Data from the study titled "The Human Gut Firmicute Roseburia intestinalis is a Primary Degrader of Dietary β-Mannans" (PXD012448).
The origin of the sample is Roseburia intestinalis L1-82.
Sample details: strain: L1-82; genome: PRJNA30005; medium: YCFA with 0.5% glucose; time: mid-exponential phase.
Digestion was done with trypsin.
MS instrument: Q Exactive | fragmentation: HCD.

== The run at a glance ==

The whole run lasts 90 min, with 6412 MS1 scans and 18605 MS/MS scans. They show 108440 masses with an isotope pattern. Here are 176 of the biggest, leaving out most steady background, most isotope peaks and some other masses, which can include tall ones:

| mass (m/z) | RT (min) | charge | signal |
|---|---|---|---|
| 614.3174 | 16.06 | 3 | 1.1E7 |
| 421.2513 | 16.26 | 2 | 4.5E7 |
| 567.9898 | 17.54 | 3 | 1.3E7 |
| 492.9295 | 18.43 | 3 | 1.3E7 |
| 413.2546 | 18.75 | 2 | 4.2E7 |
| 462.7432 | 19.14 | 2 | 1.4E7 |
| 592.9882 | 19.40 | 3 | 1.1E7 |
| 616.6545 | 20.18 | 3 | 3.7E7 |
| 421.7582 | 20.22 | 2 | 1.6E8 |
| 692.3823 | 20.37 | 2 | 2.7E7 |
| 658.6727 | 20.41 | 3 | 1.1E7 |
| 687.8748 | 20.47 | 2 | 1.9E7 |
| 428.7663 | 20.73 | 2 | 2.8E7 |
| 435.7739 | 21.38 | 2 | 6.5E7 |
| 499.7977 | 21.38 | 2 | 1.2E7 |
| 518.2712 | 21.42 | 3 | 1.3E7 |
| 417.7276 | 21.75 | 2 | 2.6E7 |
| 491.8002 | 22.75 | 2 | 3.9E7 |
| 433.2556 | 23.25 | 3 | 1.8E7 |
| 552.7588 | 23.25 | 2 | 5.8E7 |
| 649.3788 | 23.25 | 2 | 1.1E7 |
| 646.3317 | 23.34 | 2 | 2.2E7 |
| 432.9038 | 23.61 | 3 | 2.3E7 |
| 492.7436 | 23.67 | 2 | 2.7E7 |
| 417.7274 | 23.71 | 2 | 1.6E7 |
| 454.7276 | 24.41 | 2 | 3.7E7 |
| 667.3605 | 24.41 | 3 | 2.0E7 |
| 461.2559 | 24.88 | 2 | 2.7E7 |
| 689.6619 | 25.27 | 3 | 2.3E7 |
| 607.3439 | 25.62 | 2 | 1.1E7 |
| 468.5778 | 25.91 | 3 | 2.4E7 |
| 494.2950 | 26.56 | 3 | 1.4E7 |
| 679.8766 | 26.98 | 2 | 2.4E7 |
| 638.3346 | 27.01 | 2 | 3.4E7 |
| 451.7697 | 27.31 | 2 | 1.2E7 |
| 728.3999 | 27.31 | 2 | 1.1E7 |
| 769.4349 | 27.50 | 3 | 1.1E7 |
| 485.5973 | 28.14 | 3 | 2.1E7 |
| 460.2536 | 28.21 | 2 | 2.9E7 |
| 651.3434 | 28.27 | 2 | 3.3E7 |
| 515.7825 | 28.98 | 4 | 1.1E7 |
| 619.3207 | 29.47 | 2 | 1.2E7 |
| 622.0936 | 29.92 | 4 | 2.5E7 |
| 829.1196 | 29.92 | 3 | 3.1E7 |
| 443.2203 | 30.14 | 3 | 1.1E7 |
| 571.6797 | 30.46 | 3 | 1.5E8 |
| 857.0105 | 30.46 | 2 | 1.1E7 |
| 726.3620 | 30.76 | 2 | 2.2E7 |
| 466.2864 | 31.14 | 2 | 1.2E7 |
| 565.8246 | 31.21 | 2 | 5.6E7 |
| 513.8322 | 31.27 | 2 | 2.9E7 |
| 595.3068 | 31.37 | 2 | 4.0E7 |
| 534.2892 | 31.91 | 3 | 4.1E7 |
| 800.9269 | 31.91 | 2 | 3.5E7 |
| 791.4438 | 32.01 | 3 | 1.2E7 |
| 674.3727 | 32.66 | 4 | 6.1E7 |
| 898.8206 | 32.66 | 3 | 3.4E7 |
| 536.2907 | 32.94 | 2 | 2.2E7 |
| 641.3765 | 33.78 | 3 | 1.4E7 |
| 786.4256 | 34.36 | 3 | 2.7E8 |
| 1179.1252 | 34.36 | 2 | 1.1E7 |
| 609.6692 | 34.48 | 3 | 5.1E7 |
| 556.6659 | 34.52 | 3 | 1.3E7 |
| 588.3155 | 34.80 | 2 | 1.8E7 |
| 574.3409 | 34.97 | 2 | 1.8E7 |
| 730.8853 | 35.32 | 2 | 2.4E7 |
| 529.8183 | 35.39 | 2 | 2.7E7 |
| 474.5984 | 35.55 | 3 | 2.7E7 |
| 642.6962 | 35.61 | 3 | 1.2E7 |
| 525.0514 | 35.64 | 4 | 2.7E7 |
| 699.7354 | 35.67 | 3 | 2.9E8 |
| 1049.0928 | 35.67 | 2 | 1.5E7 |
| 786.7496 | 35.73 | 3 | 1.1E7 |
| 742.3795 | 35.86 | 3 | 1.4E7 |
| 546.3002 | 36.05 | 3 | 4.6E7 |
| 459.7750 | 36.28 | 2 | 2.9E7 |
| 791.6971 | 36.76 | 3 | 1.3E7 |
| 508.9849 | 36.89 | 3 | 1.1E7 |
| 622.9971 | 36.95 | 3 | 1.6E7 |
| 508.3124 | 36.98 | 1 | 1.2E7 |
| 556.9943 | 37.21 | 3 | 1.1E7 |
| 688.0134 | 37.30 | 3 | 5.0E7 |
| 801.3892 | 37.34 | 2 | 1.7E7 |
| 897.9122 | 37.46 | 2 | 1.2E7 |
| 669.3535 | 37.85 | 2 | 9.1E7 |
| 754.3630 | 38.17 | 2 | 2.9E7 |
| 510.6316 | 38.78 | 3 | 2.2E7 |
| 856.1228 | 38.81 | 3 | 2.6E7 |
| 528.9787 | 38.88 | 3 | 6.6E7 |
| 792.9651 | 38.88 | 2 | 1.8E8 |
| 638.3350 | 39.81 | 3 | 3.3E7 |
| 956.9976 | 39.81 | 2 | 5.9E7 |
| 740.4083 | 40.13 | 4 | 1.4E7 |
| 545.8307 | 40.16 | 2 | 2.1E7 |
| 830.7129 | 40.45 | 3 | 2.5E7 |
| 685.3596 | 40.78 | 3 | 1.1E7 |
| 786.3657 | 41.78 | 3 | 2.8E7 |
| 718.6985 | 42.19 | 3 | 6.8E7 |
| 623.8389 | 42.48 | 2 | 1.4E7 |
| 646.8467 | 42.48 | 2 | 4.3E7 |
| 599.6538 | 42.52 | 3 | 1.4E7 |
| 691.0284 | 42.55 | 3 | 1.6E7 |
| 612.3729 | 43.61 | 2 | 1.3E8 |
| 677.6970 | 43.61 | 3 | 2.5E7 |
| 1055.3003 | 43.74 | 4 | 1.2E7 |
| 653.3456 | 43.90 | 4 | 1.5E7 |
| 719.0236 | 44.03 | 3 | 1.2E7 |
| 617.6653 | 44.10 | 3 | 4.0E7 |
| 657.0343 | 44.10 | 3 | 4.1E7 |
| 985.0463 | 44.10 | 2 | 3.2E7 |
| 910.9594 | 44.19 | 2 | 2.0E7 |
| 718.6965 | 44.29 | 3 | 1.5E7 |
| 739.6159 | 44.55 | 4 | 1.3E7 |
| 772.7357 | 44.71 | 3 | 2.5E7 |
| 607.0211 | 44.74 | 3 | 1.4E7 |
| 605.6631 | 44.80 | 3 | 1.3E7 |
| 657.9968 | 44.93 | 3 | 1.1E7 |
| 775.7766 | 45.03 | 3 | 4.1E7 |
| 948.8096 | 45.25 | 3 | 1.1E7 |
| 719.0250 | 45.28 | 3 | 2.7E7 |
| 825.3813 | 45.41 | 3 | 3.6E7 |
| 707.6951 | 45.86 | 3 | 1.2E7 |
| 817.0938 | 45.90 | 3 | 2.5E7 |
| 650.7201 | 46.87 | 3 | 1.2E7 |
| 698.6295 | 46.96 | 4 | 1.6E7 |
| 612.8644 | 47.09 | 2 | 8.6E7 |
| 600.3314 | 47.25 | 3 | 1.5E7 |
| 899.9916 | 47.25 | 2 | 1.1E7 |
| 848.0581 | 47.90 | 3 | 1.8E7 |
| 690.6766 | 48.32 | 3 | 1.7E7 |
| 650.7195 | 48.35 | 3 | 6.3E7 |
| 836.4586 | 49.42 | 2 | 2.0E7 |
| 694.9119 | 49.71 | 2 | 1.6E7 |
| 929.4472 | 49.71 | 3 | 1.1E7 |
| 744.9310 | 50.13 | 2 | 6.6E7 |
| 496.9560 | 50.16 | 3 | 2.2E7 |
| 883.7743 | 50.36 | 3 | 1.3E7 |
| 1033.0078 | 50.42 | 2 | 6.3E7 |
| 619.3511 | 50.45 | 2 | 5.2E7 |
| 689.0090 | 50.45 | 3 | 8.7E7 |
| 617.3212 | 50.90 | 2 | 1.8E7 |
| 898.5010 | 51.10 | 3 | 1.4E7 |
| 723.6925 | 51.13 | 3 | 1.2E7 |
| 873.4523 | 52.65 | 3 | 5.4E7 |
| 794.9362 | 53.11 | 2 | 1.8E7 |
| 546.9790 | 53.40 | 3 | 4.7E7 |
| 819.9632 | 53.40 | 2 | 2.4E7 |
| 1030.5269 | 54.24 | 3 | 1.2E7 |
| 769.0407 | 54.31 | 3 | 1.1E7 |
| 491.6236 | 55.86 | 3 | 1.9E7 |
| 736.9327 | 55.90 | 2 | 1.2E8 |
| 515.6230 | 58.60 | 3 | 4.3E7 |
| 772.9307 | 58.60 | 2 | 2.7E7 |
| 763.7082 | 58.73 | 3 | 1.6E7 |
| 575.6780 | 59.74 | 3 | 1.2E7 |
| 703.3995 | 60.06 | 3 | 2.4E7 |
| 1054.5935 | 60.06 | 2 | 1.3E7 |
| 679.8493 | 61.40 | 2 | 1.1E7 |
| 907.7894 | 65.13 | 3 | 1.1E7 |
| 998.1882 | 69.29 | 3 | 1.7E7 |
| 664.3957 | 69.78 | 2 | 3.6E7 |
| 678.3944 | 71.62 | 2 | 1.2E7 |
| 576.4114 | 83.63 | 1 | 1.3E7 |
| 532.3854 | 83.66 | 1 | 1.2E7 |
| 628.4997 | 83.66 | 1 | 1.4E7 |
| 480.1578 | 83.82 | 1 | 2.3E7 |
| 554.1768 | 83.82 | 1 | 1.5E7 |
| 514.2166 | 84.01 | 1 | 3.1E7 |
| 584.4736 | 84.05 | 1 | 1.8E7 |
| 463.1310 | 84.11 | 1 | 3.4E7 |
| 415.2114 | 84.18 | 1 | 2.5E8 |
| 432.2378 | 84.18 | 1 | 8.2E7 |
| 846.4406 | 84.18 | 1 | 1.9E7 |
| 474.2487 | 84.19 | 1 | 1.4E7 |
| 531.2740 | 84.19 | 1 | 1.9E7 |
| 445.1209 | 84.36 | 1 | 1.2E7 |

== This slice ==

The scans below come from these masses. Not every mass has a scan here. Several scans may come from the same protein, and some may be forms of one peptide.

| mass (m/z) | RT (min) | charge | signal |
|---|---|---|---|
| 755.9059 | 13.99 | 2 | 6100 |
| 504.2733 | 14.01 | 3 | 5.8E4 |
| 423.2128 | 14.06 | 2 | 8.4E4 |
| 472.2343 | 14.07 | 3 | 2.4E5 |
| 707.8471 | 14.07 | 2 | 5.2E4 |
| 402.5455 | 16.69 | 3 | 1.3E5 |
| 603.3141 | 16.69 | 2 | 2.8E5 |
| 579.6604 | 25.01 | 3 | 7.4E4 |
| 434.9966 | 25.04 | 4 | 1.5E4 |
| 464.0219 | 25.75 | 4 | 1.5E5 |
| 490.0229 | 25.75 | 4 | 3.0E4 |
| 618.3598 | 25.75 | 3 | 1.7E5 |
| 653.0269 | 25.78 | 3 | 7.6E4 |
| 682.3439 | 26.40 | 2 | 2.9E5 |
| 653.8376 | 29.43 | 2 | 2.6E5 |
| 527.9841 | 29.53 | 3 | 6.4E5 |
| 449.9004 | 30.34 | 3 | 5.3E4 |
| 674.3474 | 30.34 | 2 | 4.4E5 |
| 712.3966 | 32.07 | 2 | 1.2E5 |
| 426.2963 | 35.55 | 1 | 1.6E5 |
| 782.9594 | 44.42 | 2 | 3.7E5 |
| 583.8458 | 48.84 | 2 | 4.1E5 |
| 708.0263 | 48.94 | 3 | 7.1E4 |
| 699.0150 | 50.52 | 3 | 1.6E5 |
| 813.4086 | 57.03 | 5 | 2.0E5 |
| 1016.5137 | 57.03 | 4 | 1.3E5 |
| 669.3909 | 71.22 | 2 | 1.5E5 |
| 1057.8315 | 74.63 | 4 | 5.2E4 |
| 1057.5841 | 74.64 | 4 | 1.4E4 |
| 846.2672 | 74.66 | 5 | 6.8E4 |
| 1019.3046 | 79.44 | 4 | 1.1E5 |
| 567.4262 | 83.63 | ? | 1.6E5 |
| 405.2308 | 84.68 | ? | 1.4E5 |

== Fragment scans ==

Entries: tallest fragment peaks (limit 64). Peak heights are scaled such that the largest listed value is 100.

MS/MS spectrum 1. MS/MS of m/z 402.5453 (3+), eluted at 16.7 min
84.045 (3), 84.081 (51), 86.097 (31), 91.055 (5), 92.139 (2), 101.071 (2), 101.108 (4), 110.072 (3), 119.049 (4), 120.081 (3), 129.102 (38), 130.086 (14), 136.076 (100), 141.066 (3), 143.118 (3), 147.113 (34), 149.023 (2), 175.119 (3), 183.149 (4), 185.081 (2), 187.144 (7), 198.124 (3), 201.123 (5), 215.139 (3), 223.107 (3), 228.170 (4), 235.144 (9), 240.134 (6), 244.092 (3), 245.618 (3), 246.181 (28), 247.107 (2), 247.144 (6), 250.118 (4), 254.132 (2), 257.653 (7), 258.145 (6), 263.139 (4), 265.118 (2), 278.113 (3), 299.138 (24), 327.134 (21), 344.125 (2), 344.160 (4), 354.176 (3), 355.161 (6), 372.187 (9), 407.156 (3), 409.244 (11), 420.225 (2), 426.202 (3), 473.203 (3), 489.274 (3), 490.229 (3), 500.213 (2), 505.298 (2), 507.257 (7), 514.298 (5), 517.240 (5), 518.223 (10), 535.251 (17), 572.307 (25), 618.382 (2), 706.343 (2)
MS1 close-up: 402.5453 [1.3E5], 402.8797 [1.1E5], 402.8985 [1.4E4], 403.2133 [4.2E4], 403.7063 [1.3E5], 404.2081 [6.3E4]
Call: KENYVYYVK, 0.99
Peak assignments:
immonium E-H2O 84.05
immonium K-NH3 84.08
a1 101.11
y1-H2O 129.10
y1-NH3 130.09
immonium Y 136.08
y1 147.11
y2-H2O 228.17
internal-YV-CO 235.14
b2-H2O 240.13
internal-EN 244.09
y2 246.18
internal-NY-CO 250.12
b2 258.15
internal-YV 263.14
internal-NY 278.11
internal-YY-CO 299.14
internal-YY 327.13
b3-H2O 354.18
b3-NH3 355.16
b3 372.19
internal-ENY 407.16
y3 409.24
internal-YVY 426.20
a4 507.26
b4-H2O 517.24
b4-NH3 518.22
b4 535.25
y4 572.31

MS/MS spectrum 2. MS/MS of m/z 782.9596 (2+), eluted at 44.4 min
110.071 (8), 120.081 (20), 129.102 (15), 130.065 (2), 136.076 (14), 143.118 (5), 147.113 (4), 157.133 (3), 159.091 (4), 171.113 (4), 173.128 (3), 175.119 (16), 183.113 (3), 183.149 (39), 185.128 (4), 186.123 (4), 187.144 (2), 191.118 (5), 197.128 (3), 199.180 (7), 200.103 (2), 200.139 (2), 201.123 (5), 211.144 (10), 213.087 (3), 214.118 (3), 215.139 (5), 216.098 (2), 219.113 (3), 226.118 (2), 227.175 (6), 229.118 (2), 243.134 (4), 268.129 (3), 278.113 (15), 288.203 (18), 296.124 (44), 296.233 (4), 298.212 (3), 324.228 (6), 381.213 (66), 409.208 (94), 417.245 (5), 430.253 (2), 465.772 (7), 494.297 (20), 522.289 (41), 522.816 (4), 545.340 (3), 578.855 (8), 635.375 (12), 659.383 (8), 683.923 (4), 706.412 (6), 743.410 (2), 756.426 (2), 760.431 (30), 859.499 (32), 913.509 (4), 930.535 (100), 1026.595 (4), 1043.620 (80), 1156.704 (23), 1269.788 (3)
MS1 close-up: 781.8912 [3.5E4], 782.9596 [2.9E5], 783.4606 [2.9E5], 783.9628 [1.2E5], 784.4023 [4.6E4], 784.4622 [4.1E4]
Call: (-17.03)-QSPIIIAVTNKELR, 0.99
Peak assignments:
internal-AV-CO 143.12
internal-IA-CO 157.13
internal-AV 171.11
internal-VT-CO 173.13
y1 175.12
internal-VT-H2O 183.11
internal-PI-CO 183.15
internal-IA 185.13
internal-II-CO 199.18
internal-VT 201.12
internal-PI 211.14
internal-EL-CO 215.14
internal-TN 216.10
internal-II 227.18
internal-EL 243.13
a3 268.13
b3-H2O 278.11
y2 288.20
b3 296.12
internal-IIA 298.21
internal-PII 324.23
a4 381.21
b4 409.21
y3 417.25
y7++ 430.25
y8++ 465.77
a5 494.30
b5 522.29
y4 545.34
y10++ 578.86
b6 635.38
y5 659.38
y12++ 683.92
b7 706.41
y6-NH3 743.41
y6 760.43
y7 859.50
y8-NH3 913.51
y8 930.54
y9-NH3 1026.60
y9 1043.62
y10 1156.70
y11 1269.79

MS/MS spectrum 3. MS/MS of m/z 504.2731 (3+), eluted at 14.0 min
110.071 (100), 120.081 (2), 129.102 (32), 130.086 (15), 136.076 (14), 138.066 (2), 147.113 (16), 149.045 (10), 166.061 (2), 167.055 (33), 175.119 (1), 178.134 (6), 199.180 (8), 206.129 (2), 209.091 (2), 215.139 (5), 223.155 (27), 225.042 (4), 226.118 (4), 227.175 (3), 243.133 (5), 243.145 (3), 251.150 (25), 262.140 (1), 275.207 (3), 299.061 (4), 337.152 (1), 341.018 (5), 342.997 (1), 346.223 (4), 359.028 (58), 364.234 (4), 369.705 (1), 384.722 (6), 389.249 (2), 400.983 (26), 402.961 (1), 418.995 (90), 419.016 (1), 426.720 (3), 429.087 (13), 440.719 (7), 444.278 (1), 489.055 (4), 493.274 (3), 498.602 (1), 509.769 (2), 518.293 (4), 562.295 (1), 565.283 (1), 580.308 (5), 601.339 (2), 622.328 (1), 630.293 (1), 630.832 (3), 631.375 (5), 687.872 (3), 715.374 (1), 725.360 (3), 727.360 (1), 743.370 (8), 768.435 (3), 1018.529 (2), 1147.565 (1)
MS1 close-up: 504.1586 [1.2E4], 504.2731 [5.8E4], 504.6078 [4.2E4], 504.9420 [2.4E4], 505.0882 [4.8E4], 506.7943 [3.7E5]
Call: HLIESYHLENKK, 0.99
Peak assignments:
immonium H 110.07
y1-H2O 129.10
y1-NH3 130.09
immonium Y 136.08
y1 147.11
internal-LI-CO 199.18
internal-IE-CO 215.14
a2 223.16
internal-LI 227.18
internal-IE 243.13
internal-NK 243.15
b2 251.15
y2 275.21
b3-H2O 346.22
b3 364.23
y6++ 384.72
y3 389.25
b7++ 440.72
b4 493.27
y8++ 509.77
y4 518.29
b5-H2O 562.30
y9-H2O++ 565.28
b5 580.31
y10++ 630.83
y5 631.38
a6 715.37
b6-H2O 725.36
b6 743.37
y6 768.44
y8 1018.53
y9 1147.57

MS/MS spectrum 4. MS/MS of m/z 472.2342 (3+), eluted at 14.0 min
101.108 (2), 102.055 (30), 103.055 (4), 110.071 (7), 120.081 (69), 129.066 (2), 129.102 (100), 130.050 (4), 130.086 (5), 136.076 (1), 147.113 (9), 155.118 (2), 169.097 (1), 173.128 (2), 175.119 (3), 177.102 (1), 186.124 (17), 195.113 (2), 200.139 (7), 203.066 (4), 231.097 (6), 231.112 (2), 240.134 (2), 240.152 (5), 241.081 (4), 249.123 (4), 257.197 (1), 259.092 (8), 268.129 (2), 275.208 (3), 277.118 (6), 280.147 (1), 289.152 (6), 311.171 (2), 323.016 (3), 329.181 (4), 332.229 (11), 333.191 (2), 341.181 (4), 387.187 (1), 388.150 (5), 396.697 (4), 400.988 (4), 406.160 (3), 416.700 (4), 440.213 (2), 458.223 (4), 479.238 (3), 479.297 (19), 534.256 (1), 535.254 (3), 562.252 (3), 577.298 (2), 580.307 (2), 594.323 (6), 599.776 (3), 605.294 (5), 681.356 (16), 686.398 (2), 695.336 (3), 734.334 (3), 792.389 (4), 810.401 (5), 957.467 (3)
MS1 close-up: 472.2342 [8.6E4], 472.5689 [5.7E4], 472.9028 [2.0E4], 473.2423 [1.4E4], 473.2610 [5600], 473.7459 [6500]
Call: AKEEFESDFGKK, 0.99
Peak assignments:
immonium K 101.11
immonium E 102.06
immonium F 120.08
y1-H2O 129.10
y1-NH3 130.09
y1 147.11
internal-GK 186.12
b2 200.14
internal-SD 203.07
internal-EE-CO 231.10
y4++ 240.15
internal-EE-H2O 241.08
internal-EF-CO 249.12
y2-H2O 257.20
internal-EE 259.09
y2 275.21
internal-EF 277.12
y5-NH3++ 289.15
b3-H2O 311.17
b3 329.18
y3 332.23
internal-FGK 333.19
y6++ 341.18
internal-KEE 387.19
internal-EEF-H2O 388.15
y7-H2O++ 396.70
internal-EEF 406.16
b4-H2O 440.21
b4 458.22
y8++ 479.24
y4 479.30
internal-KEEF 534.26
y5-NH3 577.30
y5 594.32
b5 605.29
y6 681.36
b6 734.33
y7-H2O 792.39
y7 810.40
y8 957.47

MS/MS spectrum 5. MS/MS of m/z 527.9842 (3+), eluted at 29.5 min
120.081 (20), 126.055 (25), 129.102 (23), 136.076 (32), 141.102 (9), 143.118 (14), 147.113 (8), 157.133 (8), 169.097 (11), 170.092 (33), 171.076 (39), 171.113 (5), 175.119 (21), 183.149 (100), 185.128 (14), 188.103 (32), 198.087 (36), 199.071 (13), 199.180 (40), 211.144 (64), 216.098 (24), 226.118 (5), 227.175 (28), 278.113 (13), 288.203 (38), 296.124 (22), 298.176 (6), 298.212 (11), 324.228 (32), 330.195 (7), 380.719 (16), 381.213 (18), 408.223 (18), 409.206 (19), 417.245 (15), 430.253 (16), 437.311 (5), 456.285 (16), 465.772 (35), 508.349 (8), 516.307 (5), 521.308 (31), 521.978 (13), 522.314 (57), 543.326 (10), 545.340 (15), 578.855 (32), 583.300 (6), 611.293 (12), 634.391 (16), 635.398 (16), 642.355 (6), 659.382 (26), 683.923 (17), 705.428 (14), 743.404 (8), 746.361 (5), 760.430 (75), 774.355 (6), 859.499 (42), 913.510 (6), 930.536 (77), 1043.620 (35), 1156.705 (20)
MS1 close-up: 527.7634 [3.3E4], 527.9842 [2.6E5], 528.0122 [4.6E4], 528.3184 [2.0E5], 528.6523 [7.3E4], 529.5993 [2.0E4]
Against scan 2, this peptide measures about 17.03 Da heavier. The peaks in common include that scan's y7, y7++, y8, y8++, y9, y10, y10++ and y12++.
Call: QSPIIIAVTNKELR, 0.99
Peak assignments:
internal-AV-CO 143.12
internal-IA-CO 157.13
internal-AV 171.11
y1 175.12
internal-PI-CO 183.15
internal-IA 185.13
a2 188.10
b2-H2O 198.09
b2-NH3 199.07
internal-II-CO 199.18
internal-PI 211.14
b2 216.10
internal-II 227.18
y2 288.20
b3-NH3 296.12
internal-SPI 298.18
internal-IIA 298.21
internal-PII 324.23
y5++ 330.20
y6++ 380.72
b4-H2O 408.22
b4-NH3 409.21
y3 417.25
y7++ 430.25
internal-PIII 437.31
y12+++ 456.29
y8++ 465.77
internal-PIIIA 508.35
b5-H2O 521.31
p-H2O+++ 521.98
y9++ 522.31
y4 545.34
y10++ 578.86
b6-H2O 634.39
y11++ 635.40
y5-NH3 642.36
y5 659.38
y12++ 683.92
b7-H2O 705.43
y6-NH3 743.40
y6 760.43
y7 859.50
y8-NH3 913.51
y8 930.54
y9 1043.62
y10 1156.71

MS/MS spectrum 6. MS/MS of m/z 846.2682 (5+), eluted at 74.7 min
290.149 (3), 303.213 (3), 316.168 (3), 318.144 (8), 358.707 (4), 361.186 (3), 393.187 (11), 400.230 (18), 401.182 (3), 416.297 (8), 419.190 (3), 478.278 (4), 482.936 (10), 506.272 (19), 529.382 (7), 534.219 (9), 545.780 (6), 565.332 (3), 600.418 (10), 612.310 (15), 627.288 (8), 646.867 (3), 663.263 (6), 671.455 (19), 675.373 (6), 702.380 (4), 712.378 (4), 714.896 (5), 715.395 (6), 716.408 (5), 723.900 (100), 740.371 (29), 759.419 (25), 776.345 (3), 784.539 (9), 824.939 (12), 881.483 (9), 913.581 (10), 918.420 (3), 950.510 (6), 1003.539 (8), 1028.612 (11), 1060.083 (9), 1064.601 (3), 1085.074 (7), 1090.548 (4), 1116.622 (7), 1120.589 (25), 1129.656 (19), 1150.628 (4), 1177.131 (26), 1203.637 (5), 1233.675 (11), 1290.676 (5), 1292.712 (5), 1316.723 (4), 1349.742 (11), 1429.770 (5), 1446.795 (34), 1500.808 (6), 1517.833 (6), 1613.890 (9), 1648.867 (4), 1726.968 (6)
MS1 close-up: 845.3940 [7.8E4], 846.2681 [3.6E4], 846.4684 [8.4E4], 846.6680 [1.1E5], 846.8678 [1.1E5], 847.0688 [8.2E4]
Call: YAPASHIPIISPADALLHSVDAIIIMAPGYTDEIAAIIKR, 0.99
Peak assignments:
y2 303.21
internal-IMA 316.17
internal-PGY 318.14
internal-PASH 393.19
y3 416.30
internal-PGYT 419.19
y13+++ 482.94
internal-PASHI 506.27
y4 529.38
internal-PGYTD 534.22
y10++ 565.33
y5 600.42
b6 627.29
y11++ 646.87
internal-PGYTDE 663.26
y6 671.46
y12++ 675.37
a7 712.38
y13-H2O++ 714.90
y13-H2O++ isotope 715.40
y13++ 723.90
b7 740.37
y14++ 759.42
y7 784.54
y15++ 824.94
y16++ 881.48
y8 913.58
b9 950.51
y9 1028.61
b21++ 1085.07
b22++ 1120.59
y10 1129.66
b11 1150.63
b23++ 1177.13
b24++ 1233.68
y11 1292.71
y12 1349.74
y13-NH3 1429.77
y13 1446.80
y14-NH3 1500.81
y14 1517.83
y15 1648.87

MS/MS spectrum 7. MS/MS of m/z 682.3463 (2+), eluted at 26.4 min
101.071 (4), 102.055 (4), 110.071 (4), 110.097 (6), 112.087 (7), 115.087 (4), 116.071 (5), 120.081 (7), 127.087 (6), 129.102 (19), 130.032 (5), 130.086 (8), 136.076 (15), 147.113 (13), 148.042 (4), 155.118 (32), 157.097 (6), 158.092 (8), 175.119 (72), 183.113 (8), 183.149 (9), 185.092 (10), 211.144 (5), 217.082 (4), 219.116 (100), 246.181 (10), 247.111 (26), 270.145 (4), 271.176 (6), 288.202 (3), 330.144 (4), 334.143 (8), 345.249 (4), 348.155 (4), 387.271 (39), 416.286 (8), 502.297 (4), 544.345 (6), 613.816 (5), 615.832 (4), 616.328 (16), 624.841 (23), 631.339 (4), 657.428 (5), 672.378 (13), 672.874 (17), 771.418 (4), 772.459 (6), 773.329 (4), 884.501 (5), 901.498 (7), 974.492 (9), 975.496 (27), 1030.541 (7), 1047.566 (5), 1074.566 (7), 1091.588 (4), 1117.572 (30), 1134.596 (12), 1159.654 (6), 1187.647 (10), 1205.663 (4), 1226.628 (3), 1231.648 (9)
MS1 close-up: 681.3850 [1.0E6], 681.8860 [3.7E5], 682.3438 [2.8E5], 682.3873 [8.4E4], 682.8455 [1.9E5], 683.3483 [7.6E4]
Call: M(+15.99)VSEEDIQAVVK, 0.99
Peak assignments:
immonium Q 101.07
immonium E 102.06
y1-H2O 129.10
y1-NH3 130.09
y1 147.11
b2-CH4SO 183.11
a2 219.12
y2 246.18
b2 247.11
b3-CH4SO 270.15
b3 334.14
y3 345.25
y4 416.29
y5 544.35
y6 657.43
y7 772.46
y8 901.50
y9 1030.54
y10 1117.57
Probably co-isolated: IPSYIREDVLR [z=2] - y1 175.12, b2 211.14, y2 288.20, y3 387.27, y4 502.30, y5 631.34, b8 974.49

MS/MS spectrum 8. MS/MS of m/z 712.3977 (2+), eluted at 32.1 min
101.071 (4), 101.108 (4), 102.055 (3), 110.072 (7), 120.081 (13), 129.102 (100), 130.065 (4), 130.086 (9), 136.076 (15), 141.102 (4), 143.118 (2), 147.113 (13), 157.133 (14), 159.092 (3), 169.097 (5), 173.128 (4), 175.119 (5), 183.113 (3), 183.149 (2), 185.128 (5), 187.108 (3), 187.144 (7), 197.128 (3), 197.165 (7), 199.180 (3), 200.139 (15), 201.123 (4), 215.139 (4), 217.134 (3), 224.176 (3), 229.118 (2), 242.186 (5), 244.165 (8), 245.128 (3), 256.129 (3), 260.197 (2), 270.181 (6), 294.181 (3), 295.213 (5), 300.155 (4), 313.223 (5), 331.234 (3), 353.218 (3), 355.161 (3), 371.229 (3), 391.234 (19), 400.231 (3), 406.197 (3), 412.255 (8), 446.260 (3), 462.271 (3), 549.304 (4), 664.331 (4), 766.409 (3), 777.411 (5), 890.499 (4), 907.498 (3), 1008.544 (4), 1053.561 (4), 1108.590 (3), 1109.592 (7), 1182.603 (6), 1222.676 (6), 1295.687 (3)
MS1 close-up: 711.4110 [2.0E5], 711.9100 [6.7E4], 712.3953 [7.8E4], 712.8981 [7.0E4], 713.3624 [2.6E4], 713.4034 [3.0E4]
Call: KIEYIIDSAPFK, 0.99
Peak assignments:
a1 101.11
immonium E 102.06
immonium F 120.08
y1-H2O 129.10
y1-NH3 130.09
immonium Y 136.08
y1 147.11
b2-H2O 224.18
b2 242.19
internal-SAP 256.13
y2 294.18
b3-H2O 353.22
b3 371.23
y3 391.23
internal-IEY 406.20
y4 462.27
y5 549.30
y6 664.33
y7 777.41
y8 890.50
y9 1053.56
y10 1182.60
y11 1295.69
Probably co-isolated: AKLTTAEFIDAIK [z=2] - b2 200.14, y2 260.20, b3 313.22, y3 331.23, y4 446.26, y10 1108.59

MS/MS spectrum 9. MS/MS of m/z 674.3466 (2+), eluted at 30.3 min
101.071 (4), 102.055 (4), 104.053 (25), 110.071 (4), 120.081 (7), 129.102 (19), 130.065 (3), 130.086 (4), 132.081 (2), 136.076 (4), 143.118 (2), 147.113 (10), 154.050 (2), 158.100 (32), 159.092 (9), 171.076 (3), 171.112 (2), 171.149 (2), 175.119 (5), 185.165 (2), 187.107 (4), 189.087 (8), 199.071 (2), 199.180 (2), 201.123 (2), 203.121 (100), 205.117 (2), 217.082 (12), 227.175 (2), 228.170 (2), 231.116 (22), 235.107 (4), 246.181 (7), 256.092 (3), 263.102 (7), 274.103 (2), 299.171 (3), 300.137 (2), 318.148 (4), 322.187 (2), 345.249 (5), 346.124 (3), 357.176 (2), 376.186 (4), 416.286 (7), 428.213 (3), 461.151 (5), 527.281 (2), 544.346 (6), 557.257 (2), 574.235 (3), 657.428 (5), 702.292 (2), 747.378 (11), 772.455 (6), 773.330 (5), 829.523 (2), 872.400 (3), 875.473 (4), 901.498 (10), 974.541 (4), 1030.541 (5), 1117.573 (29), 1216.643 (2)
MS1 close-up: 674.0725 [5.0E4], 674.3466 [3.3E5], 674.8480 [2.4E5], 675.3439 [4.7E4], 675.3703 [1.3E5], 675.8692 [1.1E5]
Against scan 7, the neutral mass is about 16.00 Da lighter. The peaks in common include scan 7's y3, y4, y5, y6, y7, y8, y9 and y10. Moved by the same mass: that scan's b2 to 231.12, b3 to 318.15.
Call: MVSEEDIQAVVK, 0.99
Peak assignments:
immonium Q 101.07
immonium E 102.06
immonium M 104.05
y1-H2O 129.10
y1-NH3 130.09
internal-AV-CO 143.12
y1 147.11
internal-AV 171.11
internal-VS 187.11
internal-SE-CO 189.09
internal-SE-H2O 199.07
a2 203.12
internal-SE 217.08
y2-H2O 228.17
b2 231.12
y2 246.18
internal-QAV 299.17
b3-H2O 300.14
b3 318.15
y3 345.25
internal-SEE 346.12
internal-DIQ 357.18
y4 416.29
internal-DIQA 428.21
internal-SEED 461.15
y5 544.35
y6 657.43
y7 772.46
y8 901.50
y9 1030.54
y10 1117.57
y11 1216.64

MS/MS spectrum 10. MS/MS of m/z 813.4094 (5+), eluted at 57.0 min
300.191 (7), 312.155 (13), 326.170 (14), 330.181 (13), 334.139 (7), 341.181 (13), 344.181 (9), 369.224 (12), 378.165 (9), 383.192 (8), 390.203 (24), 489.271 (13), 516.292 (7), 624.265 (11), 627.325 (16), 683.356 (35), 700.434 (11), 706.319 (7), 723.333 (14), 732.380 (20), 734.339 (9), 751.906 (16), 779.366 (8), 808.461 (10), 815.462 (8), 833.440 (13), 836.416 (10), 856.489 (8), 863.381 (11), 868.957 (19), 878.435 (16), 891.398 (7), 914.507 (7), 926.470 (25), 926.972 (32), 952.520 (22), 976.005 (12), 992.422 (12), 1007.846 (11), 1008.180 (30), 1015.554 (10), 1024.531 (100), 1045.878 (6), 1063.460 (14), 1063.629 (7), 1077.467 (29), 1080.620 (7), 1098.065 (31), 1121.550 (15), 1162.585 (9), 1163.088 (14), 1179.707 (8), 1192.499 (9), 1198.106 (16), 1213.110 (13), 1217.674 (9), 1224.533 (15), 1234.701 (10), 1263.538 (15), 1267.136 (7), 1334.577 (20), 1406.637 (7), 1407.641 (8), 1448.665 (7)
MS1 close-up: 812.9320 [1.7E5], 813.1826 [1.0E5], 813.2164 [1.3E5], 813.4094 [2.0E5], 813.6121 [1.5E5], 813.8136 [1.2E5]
Call: FIEVGC(+57.02)GQGEFLSVLTEFPVDAYGVEHKHDLVEIAR via the M+2 peak, 0.99
Peak assignments:
internal-LSV 300.19
internal-PVD 312.16
internal-LTE-H2O 326.17
internal-GEF 334.14
internal-LTE 344.18
internal-TEF 378.17
internal-PVDA 383.19
b3 390.20
b4 489.27
y18+++ 683.36
y6 700.43
b6 706.32
y19+++ 732.38
y13++ 751.91
y7 815.46
y14++ 833.44
y15++ 868.96
b8 891.40
y16++ 926.47
y16++ isotope 926.97
y8 952.52
y17++ 976.01
y18++ 1024.53
b10 1077.47
y9 1080.62
y19++ 1098.07
y20++ 1162.59
y20++ isotope 1163.09
y21++ 1213.11
y10 1217.67
b11 1224.53
b13-H2O 1406.64
b13-H2O isotope 1407.64

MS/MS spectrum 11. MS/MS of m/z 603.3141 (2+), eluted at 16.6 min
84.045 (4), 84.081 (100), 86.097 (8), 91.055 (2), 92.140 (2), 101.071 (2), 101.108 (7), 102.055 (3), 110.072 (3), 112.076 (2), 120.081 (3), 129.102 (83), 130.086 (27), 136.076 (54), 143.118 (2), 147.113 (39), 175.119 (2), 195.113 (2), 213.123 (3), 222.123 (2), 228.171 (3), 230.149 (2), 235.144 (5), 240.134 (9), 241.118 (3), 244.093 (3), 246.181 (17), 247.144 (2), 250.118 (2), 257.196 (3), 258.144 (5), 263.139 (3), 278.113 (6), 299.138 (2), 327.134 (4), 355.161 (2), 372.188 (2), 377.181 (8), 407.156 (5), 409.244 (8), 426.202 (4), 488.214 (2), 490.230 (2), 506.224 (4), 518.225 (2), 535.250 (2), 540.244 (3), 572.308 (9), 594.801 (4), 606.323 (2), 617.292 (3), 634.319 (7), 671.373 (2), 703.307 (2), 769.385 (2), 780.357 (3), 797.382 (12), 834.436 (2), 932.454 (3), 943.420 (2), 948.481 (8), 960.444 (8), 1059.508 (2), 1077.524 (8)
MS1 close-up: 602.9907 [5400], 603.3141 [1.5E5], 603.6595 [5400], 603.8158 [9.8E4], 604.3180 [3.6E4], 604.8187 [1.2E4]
The same neutral mass as scan 1, at another charge and at about the same time. Recurring here: scan 1's b2, b3, b4, y1, y2, y3 and y4.
Call: KENYVYYVK, 0.99
Peak assignments:
immonium E-H2O 84.05
immonium K-NH3 84.08
a1 101.11
immonium E 102.06
y1-H2O 129.10
y1-NH3 130.09
immonium Y 136.08
y1 147.11
y2-H2O 228.17
a2 230.15
internal-YV-CO 235.14
b2-H2O 240.13
b2-NH3 241.12
internal-EN 244.09
y2 246.18
internal-NY-CO 250.12
b2 258.14
internal-YV 263.14
internal-NY 278.11
internal-YY-CO 299.14
internal-YY 327.13
b3-NH3 355.16
b3 372.19
internal-NYV 377.18
internal-ENY 407.16
y3 409.24
internal-YVY 426.20
internal-ENYV 506.22
b4-NH3 518.23
b4 535.25
internal-NYVY 540.24
y4 572.31
p-NH3++ 594.80
a5 606.32
b5-NH3 617.29
b5 634.32
y5 671.37
a6 769.39
b6-NH3 780.36
b6 797.38
y6 834.44
a7 932.45
b7-NH3 943.42
y7 948.48
b7 960.44
b8 1059.51
y8 1077.52

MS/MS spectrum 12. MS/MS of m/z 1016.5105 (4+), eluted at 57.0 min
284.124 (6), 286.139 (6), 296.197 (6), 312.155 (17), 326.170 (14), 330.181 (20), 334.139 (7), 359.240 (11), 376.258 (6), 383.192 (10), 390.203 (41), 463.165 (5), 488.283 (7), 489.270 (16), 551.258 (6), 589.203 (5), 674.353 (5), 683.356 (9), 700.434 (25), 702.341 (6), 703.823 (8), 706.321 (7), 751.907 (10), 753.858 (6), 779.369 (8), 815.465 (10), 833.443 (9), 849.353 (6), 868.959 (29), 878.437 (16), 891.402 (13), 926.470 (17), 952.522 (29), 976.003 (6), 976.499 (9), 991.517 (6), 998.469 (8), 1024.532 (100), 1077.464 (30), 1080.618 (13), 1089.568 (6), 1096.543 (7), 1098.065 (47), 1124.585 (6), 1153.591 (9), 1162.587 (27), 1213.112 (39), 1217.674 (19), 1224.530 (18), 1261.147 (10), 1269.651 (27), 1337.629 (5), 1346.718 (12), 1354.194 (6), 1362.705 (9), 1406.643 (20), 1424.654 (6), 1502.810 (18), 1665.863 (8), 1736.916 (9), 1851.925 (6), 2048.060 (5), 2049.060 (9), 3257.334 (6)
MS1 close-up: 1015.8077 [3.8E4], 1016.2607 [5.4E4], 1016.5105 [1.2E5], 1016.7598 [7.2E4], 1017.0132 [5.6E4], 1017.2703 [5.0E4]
Call: FIEVGC(+57.02)GQGEFLSVLTEFPVDAYGVEHKHDLVEIAR via the M+2 peak, 0.99
Peak assignments:
internal-EVG 286.14
internal-PVD 312.16
internal-GEF 334.14
y3 359.24
internal-PVDA 383.19
b3 390.20
y4 488.28
b4 489.27
y18+++ 683.36
y6 700.43
b6 706.32
y13++ 751.91
y7 815.47
y14++ 833.44
y15++ 868.96
b8 891.40
y16++ 926.47
y8 952.52
y17++ 976.00
y17++ isotope 976.50
y18++ 1024.53
b10 1077.46
y9 1080.62
y19++ 1098.07
y20-H2O++ 1153.59
y20++ 1162.59
y21++ 1213.11
y10 1217.67
b11 1224.53
y22-NH3++ 1261.15
y22++ 1269.65
b12 1337.63
y11 1346.72
y24-NH3++ 1354.19
y24++ 1362.71
b13-H2O 1406.64
b13 1424.65
y13 1502.81
y14 1665.86
y15 1736.92
y16 1851.93
y18 2048.06
y18 isotope 2049.06

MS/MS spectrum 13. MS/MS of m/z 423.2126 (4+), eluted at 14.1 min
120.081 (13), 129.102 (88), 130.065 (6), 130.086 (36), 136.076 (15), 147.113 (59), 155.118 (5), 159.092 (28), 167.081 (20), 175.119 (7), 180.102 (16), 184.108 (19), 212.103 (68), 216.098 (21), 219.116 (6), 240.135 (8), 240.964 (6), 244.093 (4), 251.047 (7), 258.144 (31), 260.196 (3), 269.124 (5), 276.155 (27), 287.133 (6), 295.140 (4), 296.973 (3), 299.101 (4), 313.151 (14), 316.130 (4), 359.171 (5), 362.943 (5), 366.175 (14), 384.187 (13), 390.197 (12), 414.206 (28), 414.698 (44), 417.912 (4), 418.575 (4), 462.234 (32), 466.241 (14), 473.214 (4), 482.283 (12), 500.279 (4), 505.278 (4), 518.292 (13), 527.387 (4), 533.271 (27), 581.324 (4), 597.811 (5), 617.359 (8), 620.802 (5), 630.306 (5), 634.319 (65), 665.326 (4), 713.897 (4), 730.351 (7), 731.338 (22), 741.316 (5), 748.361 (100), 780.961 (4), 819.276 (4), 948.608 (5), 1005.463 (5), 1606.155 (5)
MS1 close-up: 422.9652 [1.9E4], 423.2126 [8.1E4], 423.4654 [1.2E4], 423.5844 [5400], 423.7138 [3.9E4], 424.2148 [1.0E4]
Call: none found

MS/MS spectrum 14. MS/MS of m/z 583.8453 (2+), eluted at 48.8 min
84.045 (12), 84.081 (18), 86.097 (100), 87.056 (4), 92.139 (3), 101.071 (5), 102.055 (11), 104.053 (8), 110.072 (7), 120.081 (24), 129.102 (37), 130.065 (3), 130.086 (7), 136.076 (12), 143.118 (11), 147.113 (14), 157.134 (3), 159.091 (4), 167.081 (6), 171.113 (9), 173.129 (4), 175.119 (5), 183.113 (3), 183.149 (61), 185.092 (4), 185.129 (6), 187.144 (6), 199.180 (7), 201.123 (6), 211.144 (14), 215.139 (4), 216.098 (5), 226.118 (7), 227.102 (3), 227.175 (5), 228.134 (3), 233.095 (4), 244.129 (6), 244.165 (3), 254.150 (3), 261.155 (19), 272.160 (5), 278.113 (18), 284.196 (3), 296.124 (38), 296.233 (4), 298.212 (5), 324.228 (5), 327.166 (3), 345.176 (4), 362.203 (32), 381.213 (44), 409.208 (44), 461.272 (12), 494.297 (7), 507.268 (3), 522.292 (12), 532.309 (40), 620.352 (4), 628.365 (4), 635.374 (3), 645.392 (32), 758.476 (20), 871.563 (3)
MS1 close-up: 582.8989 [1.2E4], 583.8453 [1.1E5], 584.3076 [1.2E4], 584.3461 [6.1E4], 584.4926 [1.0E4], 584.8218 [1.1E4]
Relative to scan 2, the neutral mass is about 398.23 Da lighter. The peaks in common include that scan's b3, b4, b5 and b6. Shifted by that mass: that scan's y4 to 147.11 (y1 here), y5 to 261.16 (y2 here), y6 to 362.20 (y3 here), y7 to 461.27 (y4 here), y8 to 532.31 (y5 here).
Call: (-17.03)-QSPIIIAVTNK, 0.99
Peak assignments:
a1 84.05
immonium K-NH3 84.08
immonium L/I 86.10
immonium N 87.06
immonium Q 101.07
y1-H2O 129.10
y1-NH3 130.09
internal-AV-CO 143.12
y1 147.11
internal-IA-CO 157.13
internal-SP-H2O 167.08
internal-AV 171.11
internal-VT-CO 173.13
internal-VT-H2O 183.11
internal-PI-CO 183.15
internal-SP 185.09
internal-IA 185.13
internal-II-CO 199.18
internal-VT 201.12
internal-PI 211.14
internal-TN 216.10
internal-II 227.18
y2-NH3 244.13
internal-AVT-H2O 254.15
y2 261.16
internal-AVT 272.16
b3-H2O 278.11
internal-IAV 284.20
b3 296.12
internal-IIA 298.21
internal-PII 324.23
y3-NH3 345.18
y3 362.20
a4 381.21
b4 409.21
y4 461.27
a5 494.30
b5 522.29
y5 532.31
y6-NH3 628.37
b6 635.37
y6 645.39
y7 758.48
y8 871.56

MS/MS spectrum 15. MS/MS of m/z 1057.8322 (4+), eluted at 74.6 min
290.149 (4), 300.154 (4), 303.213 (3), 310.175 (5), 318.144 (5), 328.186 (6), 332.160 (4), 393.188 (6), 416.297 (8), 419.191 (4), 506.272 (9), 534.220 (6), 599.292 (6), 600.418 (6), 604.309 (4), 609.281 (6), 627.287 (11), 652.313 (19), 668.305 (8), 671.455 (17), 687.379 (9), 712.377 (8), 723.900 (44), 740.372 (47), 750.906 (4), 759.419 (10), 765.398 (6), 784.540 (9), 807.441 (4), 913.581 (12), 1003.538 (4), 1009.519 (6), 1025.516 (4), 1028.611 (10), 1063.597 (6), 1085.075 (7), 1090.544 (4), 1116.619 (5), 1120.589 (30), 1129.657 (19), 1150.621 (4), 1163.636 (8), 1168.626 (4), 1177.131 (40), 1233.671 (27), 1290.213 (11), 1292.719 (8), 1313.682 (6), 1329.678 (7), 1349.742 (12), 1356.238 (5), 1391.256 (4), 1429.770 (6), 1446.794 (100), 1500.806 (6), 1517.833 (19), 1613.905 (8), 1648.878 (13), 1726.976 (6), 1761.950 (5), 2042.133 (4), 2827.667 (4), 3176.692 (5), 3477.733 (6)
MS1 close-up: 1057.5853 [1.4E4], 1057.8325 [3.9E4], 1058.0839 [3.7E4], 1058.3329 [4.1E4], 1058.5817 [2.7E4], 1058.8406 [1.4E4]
Call: YAPASHIPIISPADALLHSVDAIIIMAPGYTDEIAAIIKR via the M+1 peak, 0.99
Peak assignments:
internal-DAL 300.15
y2 303.21
internal-PGY 318.14
b3 332.16
internal-PASH 393.19
y3 416.30
internal-PGYT 419.19
internal-PASHI 506.27
internal-PGYTD 534.22
a6 599.29
y5 600.42
b6-H2O 609.28
b6 627.29
y6 671.46
a7 712.38
y13++ 723.90
b7 740.37
y14-NH3++ 750.91
y14++ 759.42
y7 784.54
y8 913.58
y9 1028.61
b10 1063.60
b21++ 1085.08
b22++ 1120.59
y10 1129.66
b11 1150.62
b23++ 1177.13
b24++ 1233.67
b25++ 1290.21
y11 1292.72
y12 1349.74
b27++ 1391.26
y13-NH3 1429.77
y13 1446.79
y14-NH3 1500.81
y14 1517.83
y15 1648.88
y16 1761.95
y19-NH3 2042.13

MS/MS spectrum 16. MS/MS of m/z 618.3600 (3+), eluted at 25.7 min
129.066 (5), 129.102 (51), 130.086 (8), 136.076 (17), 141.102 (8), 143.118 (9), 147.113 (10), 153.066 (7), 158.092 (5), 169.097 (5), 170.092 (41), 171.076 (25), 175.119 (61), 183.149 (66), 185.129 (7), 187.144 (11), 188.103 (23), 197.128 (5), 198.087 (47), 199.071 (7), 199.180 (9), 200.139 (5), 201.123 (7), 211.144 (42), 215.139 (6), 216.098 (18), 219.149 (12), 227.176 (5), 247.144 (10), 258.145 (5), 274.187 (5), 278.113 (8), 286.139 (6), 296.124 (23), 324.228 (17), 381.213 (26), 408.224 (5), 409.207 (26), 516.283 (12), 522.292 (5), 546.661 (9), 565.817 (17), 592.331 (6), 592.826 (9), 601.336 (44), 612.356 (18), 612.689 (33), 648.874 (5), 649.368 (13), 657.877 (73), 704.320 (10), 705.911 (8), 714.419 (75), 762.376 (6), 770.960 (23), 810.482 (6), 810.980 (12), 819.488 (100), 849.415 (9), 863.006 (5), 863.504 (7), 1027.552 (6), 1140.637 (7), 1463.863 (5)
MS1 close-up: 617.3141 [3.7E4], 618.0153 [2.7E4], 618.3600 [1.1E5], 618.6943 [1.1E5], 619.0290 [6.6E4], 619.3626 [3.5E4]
Compared with scan 5, this peptide measures about 271.13 Da heavier. Shared peaks include scan 5's b2 and y1. Moved by the same mass, divided by the ion's charge: scan 5's y6++ to 516.28 (y8++ here), y7++ to 565.82 (y9++ here), y8++ to 601.34 (y10++ here), y9++ to 657.88 (y11++ here), y10++ to 714.42 (y12++ here).
Call: QSPIIIAVTNKELRDR, 0.99
Peak assignments:
y1-NH3 158.09
y1 175.12
internal-PI-CO 183.15
internal-IA 185.13
a2 188.10
b2-H2O 198.09
b2-NH3 199.07
internal-II-CO 199.18
internal-VT 201.12
internal-PI 211.14
b2 216.10
internal-II 227.18
internal-KE 258.15
b3-NH3 296.12
internal-PII 324.23
b4-H2O 408.22
b4-NH3 409.21
y8++ 516.28
b5-NH3 522.29
y14+++ 546.66
y9++ 565.82
y10-H2O++ 592.33
y10-NH3++ 592.83
y10++ 601.34
p-H2O+++ 612.36
p-H2O+++ isotope 612.69
y11-H2O++ 648.87
y11-NH3++ 649.37
y11++ 657.88
y12-NH3++ 705.91
y12++ 714.42
y13++ 770.96
y14-H2O++ 810.48
y14-NH3++ 810.98
y14++ 819.49
y15++ 863.01
y15++ isotope 863.50

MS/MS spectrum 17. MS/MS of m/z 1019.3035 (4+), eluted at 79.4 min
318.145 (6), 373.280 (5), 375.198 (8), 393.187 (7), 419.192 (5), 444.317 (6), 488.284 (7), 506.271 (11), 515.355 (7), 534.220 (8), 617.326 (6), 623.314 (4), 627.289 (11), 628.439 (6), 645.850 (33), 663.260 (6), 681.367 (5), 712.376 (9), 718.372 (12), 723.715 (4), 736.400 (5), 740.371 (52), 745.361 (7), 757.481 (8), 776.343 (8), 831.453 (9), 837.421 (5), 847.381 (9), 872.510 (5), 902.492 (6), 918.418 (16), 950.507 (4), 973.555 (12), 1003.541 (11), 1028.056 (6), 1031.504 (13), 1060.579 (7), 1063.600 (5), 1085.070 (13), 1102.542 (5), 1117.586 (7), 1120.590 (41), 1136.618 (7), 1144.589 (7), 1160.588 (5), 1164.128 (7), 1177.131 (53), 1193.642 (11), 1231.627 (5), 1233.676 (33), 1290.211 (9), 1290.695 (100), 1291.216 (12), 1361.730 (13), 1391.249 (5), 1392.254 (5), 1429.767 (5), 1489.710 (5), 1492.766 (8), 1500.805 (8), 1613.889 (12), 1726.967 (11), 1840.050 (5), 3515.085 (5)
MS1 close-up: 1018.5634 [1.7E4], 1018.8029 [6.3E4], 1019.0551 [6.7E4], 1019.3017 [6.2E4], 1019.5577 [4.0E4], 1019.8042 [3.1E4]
Call: YAPASHIPIISPADALLHSVDAIIIMAPGYTDEIAAIIK via the M+3 peak, 0.99
Peak assignments:
internal-PGY 318.15
y3 373.28
internal-PASH 393.19
internal-PGYT 419.19
y4 444.32
internal-PASHI 506.27
y5 515.36
internal-PGYTD 534.22
b6 627.29
y6 628.44
y12++ 645.85
internal-PGYTDE 663.26
y13++ 681.37
a7 712.38
b21+++ 723.72
b7 740.37
y7 757.48
b8 837.42
y8 872.51
b9 950.51
y9 973.56
y29+++ 1003.54
b10 1063.60
b21++ 1085.07
b22++ 1120.59
y10 1136.62
b23++ 1177.13
y11 1193.64
b24++ 1233.68
b25++ 1290.21
y12 1290.70
y13 1361.73
b27++ 1391.25
y14 1492.77

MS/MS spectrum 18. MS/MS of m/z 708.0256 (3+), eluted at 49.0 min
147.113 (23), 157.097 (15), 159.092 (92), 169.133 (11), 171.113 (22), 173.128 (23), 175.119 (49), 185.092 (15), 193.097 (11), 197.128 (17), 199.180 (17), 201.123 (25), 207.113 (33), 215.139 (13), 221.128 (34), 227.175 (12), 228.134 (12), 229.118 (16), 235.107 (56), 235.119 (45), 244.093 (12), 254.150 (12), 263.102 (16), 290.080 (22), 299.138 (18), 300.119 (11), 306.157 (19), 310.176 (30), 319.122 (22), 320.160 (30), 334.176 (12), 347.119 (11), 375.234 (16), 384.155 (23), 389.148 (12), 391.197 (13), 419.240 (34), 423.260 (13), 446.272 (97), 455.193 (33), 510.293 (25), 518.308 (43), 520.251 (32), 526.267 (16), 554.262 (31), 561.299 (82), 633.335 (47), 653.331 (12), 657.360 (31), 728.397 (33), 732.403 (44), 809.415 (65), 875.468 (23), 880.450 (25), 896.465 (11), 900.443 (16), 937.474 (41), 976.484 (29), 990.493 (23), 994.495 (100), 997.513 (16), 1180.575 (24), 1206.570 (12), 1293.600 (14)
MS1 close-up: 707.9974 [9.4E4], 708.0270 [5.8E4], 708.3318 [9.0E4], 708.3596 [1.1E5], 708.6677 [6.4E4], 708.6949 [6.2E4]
Call: not identified
Several fragments fit a peptide of similar m/z: VGYYAVEC(+57.02)WGGATFDASLR [z=3] - b2 157.10, y1 175.12, b3 320.16, y3 375.23, y4 446.27, b5 554.26, y5 561.30, b6 653.33, y7 809.42, y8 880.45, y9 937.47, y10 994.50, y11 1180.58

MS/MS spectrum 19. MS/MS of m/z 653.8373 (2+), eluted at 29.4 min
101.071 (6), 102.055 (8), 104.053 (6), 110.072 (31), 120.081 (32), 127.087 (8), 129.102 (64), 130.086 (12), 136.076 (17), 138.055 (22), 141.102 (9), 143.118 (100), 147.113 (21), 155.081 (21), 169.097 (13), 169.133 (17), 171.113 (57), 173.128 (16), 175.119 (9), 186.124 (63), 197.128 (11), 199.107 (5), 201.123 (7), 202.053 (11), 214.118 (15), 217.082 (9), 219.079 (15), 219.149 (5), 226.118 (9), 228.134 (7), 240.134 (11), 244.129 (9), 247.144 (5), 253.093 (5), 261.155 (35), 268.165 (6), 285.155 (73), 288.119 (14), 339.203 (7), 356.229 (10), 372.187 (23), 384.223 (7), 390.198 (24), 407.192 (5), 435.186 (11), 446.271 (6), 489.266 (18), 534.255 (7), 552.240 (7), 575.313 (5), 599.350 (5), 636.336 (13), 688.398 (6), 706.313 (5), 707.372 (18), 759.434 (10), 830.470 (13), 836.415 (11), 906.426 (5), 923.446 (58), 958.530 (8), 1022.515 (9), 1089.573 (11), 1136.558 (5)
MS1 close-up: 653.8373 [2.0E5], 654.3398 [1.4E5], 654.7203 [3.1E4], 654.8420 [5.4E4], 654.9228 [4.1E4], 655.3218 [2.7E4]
Call: GLNVSEAFVENK, 0.99
Peak assignments:
immonium E 102.06
immonium F 120.08
y1-H2O 129.10
y1-NH3 130.09
a2 143.12
y1 147.11
b2 171.11
internal-NV-CO 186.12
internal-NV 214.12
internal-SE 217.08
internal-FV-CO 219.15
internal-LN 228.13
y2-NH3 244.13
internal-FV 247.14
y2 261.16
b3 285.16
internal-SEA 288.12
a4 356.23
y3-H2O 372.19
b4 384.22
y3 390.20
internal-SEAF 435.19
y4 489.27
y5 636.34
y6 707.37
y7 836.42
y8-NH3 906.43
y8 923.45
y9 1022.52
y10 1136.56
Probably co-isolated: AM(+15.99)MQAAIEGLTR [z=2] - y1 175.12, b2 219.08, y4 446.27, y5 575.31, y6 688.40, y7 759.43, y8 830.47, y9 958.53, y10 1089.57

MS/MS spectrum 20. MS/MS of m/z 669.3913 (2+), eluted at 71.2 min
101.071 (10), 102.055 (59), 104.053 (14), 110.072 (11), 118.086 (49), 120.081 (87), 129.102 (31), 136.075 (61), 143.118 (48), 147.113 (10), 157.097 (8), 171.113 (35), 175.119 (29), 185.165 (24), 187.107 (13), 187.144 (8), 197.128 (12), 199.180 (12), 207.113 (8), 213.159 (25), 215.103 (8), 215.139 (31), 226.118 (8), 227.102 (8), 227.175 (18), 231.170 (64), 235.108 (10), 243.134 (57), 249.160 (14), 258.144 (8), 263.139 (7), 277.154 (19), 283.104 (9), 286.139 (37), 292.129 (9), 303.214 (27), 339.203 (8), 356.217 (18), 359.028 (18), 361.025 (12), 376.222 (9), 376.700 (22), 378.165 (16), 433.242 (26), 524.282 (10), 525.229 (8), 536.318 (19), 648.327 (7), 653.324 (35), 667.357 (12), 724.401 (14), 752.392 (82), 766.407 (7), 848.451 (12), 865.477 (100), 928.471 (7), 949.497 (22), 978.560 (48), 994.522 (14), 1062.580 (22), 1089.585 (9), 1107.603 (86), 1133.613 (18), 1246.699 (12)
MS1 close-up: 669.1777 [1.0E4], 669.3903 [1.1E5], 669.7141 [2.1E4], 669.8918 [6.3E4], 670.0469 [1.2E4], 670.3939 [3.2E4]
Call: unknown

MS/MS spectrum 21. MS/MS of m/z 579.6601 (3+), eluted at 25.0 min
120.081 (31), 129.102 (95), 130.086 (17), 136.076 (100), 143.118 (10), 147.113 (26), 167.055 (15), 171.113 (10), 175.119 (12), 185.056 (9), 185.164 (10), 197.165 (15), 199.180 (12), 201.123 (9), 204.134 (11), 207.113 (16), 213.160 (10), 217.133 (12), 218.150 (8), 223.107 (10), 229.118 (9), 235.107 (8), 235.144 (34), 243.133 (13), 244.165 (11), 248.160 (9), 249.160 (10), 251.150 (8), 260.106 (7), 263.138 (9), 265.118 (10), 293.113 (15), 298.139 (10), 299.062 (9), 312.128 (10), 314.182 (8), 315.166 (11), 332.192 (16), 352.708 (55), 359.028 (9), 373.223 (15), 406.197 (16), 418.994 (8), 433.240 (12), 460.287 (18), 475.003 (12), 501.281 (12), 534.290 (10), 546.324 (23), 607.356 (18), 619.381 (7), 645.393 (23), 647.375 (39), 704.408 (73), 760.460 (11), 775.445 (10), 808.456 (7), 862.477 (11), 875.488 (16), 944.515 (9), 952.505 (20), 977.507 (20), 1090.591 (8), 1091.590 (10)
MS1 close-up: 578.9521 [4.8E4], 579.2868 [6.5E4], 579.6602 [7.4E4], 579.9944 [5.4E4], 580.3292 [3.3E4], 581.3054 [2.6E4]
Compared with scan 8, the neutral mass is about 313.18 Da heavier. Recurring here: that scan's y1. Moved by the same mass: scan 8's y2 to 607.36 (y5 here), y3 to 704.41 (y6 here), y4 to 775.45 (y7 here), y5 to 862.48 (y8 here), y6 to 977.51 (y9 here).
Call: KIEYIIDSAPFKQGK, 0.99
Peak assignments:
immonium F 120.08
y1-H2O 129.10
y1-NH3 130.09
immonium Y 136.08
y1 147.11
internal-ID-CO 201.12
y2 204.13
internal-ID 229.12
internal-IE 243.13
internal-EY-CO 265.12
internal-EY 293.11
y3-H2O 314.18
y3-NH3 315.17
y3 332.19
y6++ 352.71
internal-PFK 373.22
internal-IEY 406.20
y4 460.29
internal-PFKQ 501.28
b4 534.29
y5 607.36
a5 619.38
b5 647.38
y6 704.41
b6 760.46
y7 775.45
y8 862.48
b7 875.49
b8-H2O 944.52
y9 977.51
y10 1090.59
y10 isotope 1091.59

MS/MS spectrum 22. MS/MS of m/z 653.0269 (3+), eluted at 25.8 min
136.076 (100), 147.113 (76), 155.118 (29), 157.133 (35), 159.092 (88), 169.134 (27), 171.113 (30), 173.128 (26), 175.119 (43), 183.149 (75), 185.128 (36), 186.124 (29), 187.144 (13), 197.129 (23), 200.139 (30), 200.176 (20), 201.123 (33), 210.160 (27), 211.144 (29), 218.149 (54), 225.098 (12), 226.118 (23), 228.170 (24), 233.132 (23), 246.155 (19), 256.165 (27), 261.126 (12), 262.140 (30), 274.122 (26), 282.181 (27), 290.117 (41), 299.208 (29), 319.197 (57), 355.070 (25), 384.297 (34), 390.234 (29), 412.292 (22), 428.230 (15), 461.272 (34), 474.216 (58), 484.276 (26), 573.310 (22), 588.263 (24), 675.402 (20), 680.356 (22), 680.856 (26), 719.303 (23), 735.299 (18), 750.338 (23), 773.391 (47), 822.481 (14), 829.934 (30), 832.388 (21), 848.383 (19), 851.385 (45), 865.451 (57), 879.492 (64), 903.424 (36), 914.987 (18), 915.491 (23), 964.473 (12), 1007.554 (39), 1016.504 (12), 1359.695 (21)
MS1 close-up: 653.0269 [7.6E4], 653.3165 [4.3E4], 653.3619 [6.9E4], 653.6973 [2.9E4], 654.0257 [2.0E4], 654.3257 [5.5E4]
Call: KVAIWGASHQGFTLAATAK, 0.99
Peak assignments:
y1 147.11
internal-AI-CO 157.13
immonium W 159.09
internal-VA 171.11
internal-AI 185.13
y2-H2O 200.14
a2 200.18
y2-NH3 201.12
b2-H2O 210.16
b2-NH3 211.14
y2 218.15
internal-SH 225.10
b2 228.17
internal-LAA 256.17
b3-NH3 282.18
b3 299.21
y3 319.20
a4 384.30
y4 390.23
b4 412.29
internal-AIWG 428.23
y5 461.27
y7 675.40
y14++ 680.36
y14++ isotope 680.86
y15++ 773.39
y16++ 829.93
y17++ 865.45
y9 879.49
y18++ 914.99
y18++ isotope 915.49
y10 1007.55
y14 1359.70

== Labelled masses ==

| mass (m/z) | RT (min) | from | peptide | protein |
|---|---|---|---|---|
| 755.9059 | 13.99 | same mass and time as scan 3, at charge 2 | HLIESYHLENKK | Methyltransferase domain protein (C7G9D6) |
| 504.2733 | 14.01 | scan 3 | HLIESYHLENKK | Methyltransferase domain protein (C7G9D6) |
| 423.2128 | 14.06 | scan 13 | unknown | - |
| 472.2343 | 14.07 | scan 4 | AKEEFESDFGKK | Nitroreductase family protein (C7GA87) |
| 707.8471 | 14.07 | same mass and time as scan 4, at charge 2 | AKEEFESDFGKK | Nitroreductase family protein (C7GA87) |
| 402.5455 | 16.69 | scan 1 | KENYVYYVK | Nitroreductase family protein (C7GA87) |
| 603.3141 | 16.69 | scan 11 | KENYVYYVK | Nitroreductase family protein (C7GA87) |
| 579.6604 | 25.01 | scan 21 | KIEYIIDSAPFKQGK | Methyltransferase domain protein (C7G9D6) |
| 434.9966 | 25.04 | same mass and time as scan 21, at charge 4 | KIEYIIDSAPFKQGK | Methyltransferase domain protein (C7G9D6) |
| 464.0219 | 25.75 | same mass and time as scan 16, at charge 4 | QSPIIIAVTNKELRDR | Nitroreductase family protein (C7GA87) |
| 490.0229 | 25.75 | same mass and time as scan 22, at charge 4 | KVAIWGASHQGFTLAATAK | Methyltransferase domain protein (C7G9D6) |
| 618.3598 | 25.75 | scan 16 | QSPIIIAVTNKELRDR | Nitroreductase family protein (C7GA87) |
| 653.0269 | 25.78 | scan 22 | KVAIWGASHQGFTLAATAK | Methyltransferase domain protein (C7G9D6) |
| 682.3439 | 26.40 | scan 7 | M(+15.99)VSEEDIQAVVK | Nitroreductase family protein (C7GA87) |
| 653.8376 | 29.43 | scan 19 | GLNVSEAFVENK | Methyltransferase domain protein (C7G9D6) |
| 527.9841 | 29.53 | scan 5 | QSPIIIAVTNKELR | Nitroreductase family protein (C7GA87) |
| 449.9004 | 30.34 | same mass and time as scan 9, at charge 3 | MVSEEDIQAVVK | Nitroreductase family protein (C7GA87) |
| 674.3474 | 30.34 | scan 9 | MVSEEDIQAVVK | Nitroreductase family protein (C7GA87) |
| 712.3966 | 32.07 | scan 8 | KIEYIIDSAPFK | Methyltransferase domain protein (C7G9D6) |
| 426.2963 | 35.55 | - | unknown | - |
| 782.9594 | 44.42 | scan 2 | (-17.03)-QSPIIIAVTNKELR | Nitroreductase family protein (C7GA87) |
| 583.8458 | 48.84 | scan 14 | (-17.03)-QSPIIIAVTNK | Nitroreductase family protein (C7GA87) |
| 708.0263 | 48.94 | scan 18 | unknown | - |
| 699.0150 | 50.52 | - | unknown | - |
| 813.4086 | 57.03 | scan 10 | FIEVGC(+57.02)GQGEFLSVLTEFPVDAYGVEHKHDLVEIAR via the M+2 peak | Methyltransferase domain protein (C7G9D6) |
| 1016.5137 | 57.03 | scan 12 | FIEVGC(+57.02)GQGEFLSVLTEFPVDAYGVEHKHDLVEIAR via the M+2 peak | Methyltransferase domain protein (C7G9D6) |
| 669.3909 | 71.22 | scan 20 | unknown | - |
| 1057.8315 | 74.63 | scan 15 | YAPASHIPIISPADALLHSVDAIIIMAPGYTDEIAAIIKR via the M+1 peak | Methyltransferase domain protein (C7G9D6) |
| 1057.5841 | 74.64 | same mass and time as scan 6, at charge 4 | YAPASHIPIISPADALLHSVDAIIIMAPGYTDEIAAIIKR | Methyltransferase domain protein (C7G9D6) |
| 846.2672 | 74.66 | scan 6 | YAPASHIPIISPADALLHSVDAIIIMAPGYTDEIAAIIKR | Methyltransferase domain protein (C7G9D6) |
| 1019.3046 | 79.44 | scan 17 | YAPASHIPIISPADALLHSVDAIIIMAPGYTDEIAAIIK via the M+3 peak | Methyltransferase domain protein (C7G9D6) |
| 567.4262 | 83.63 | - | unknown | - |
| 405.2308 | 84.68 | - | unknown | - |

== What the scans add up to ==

- Scans 1, 2, 4, 5, 7, 9, 11, 14 and 16: 6 peptides of Nitroreductase family protein (ROSINTL182_06817, C7GA87). These scans cover residues 42-53, 65-80, 142-153 and 186-194 of its 194 residues.
- Scans 3, 6, 8, 10, 12, 15, 17, 19, 21 and 22: 8 peptides of Methyltransferase domain protein (ubiG_1, C7G9D6). These scans cover residues 87-134, 137-148, 282-300 and 304-358 of its 382 residues.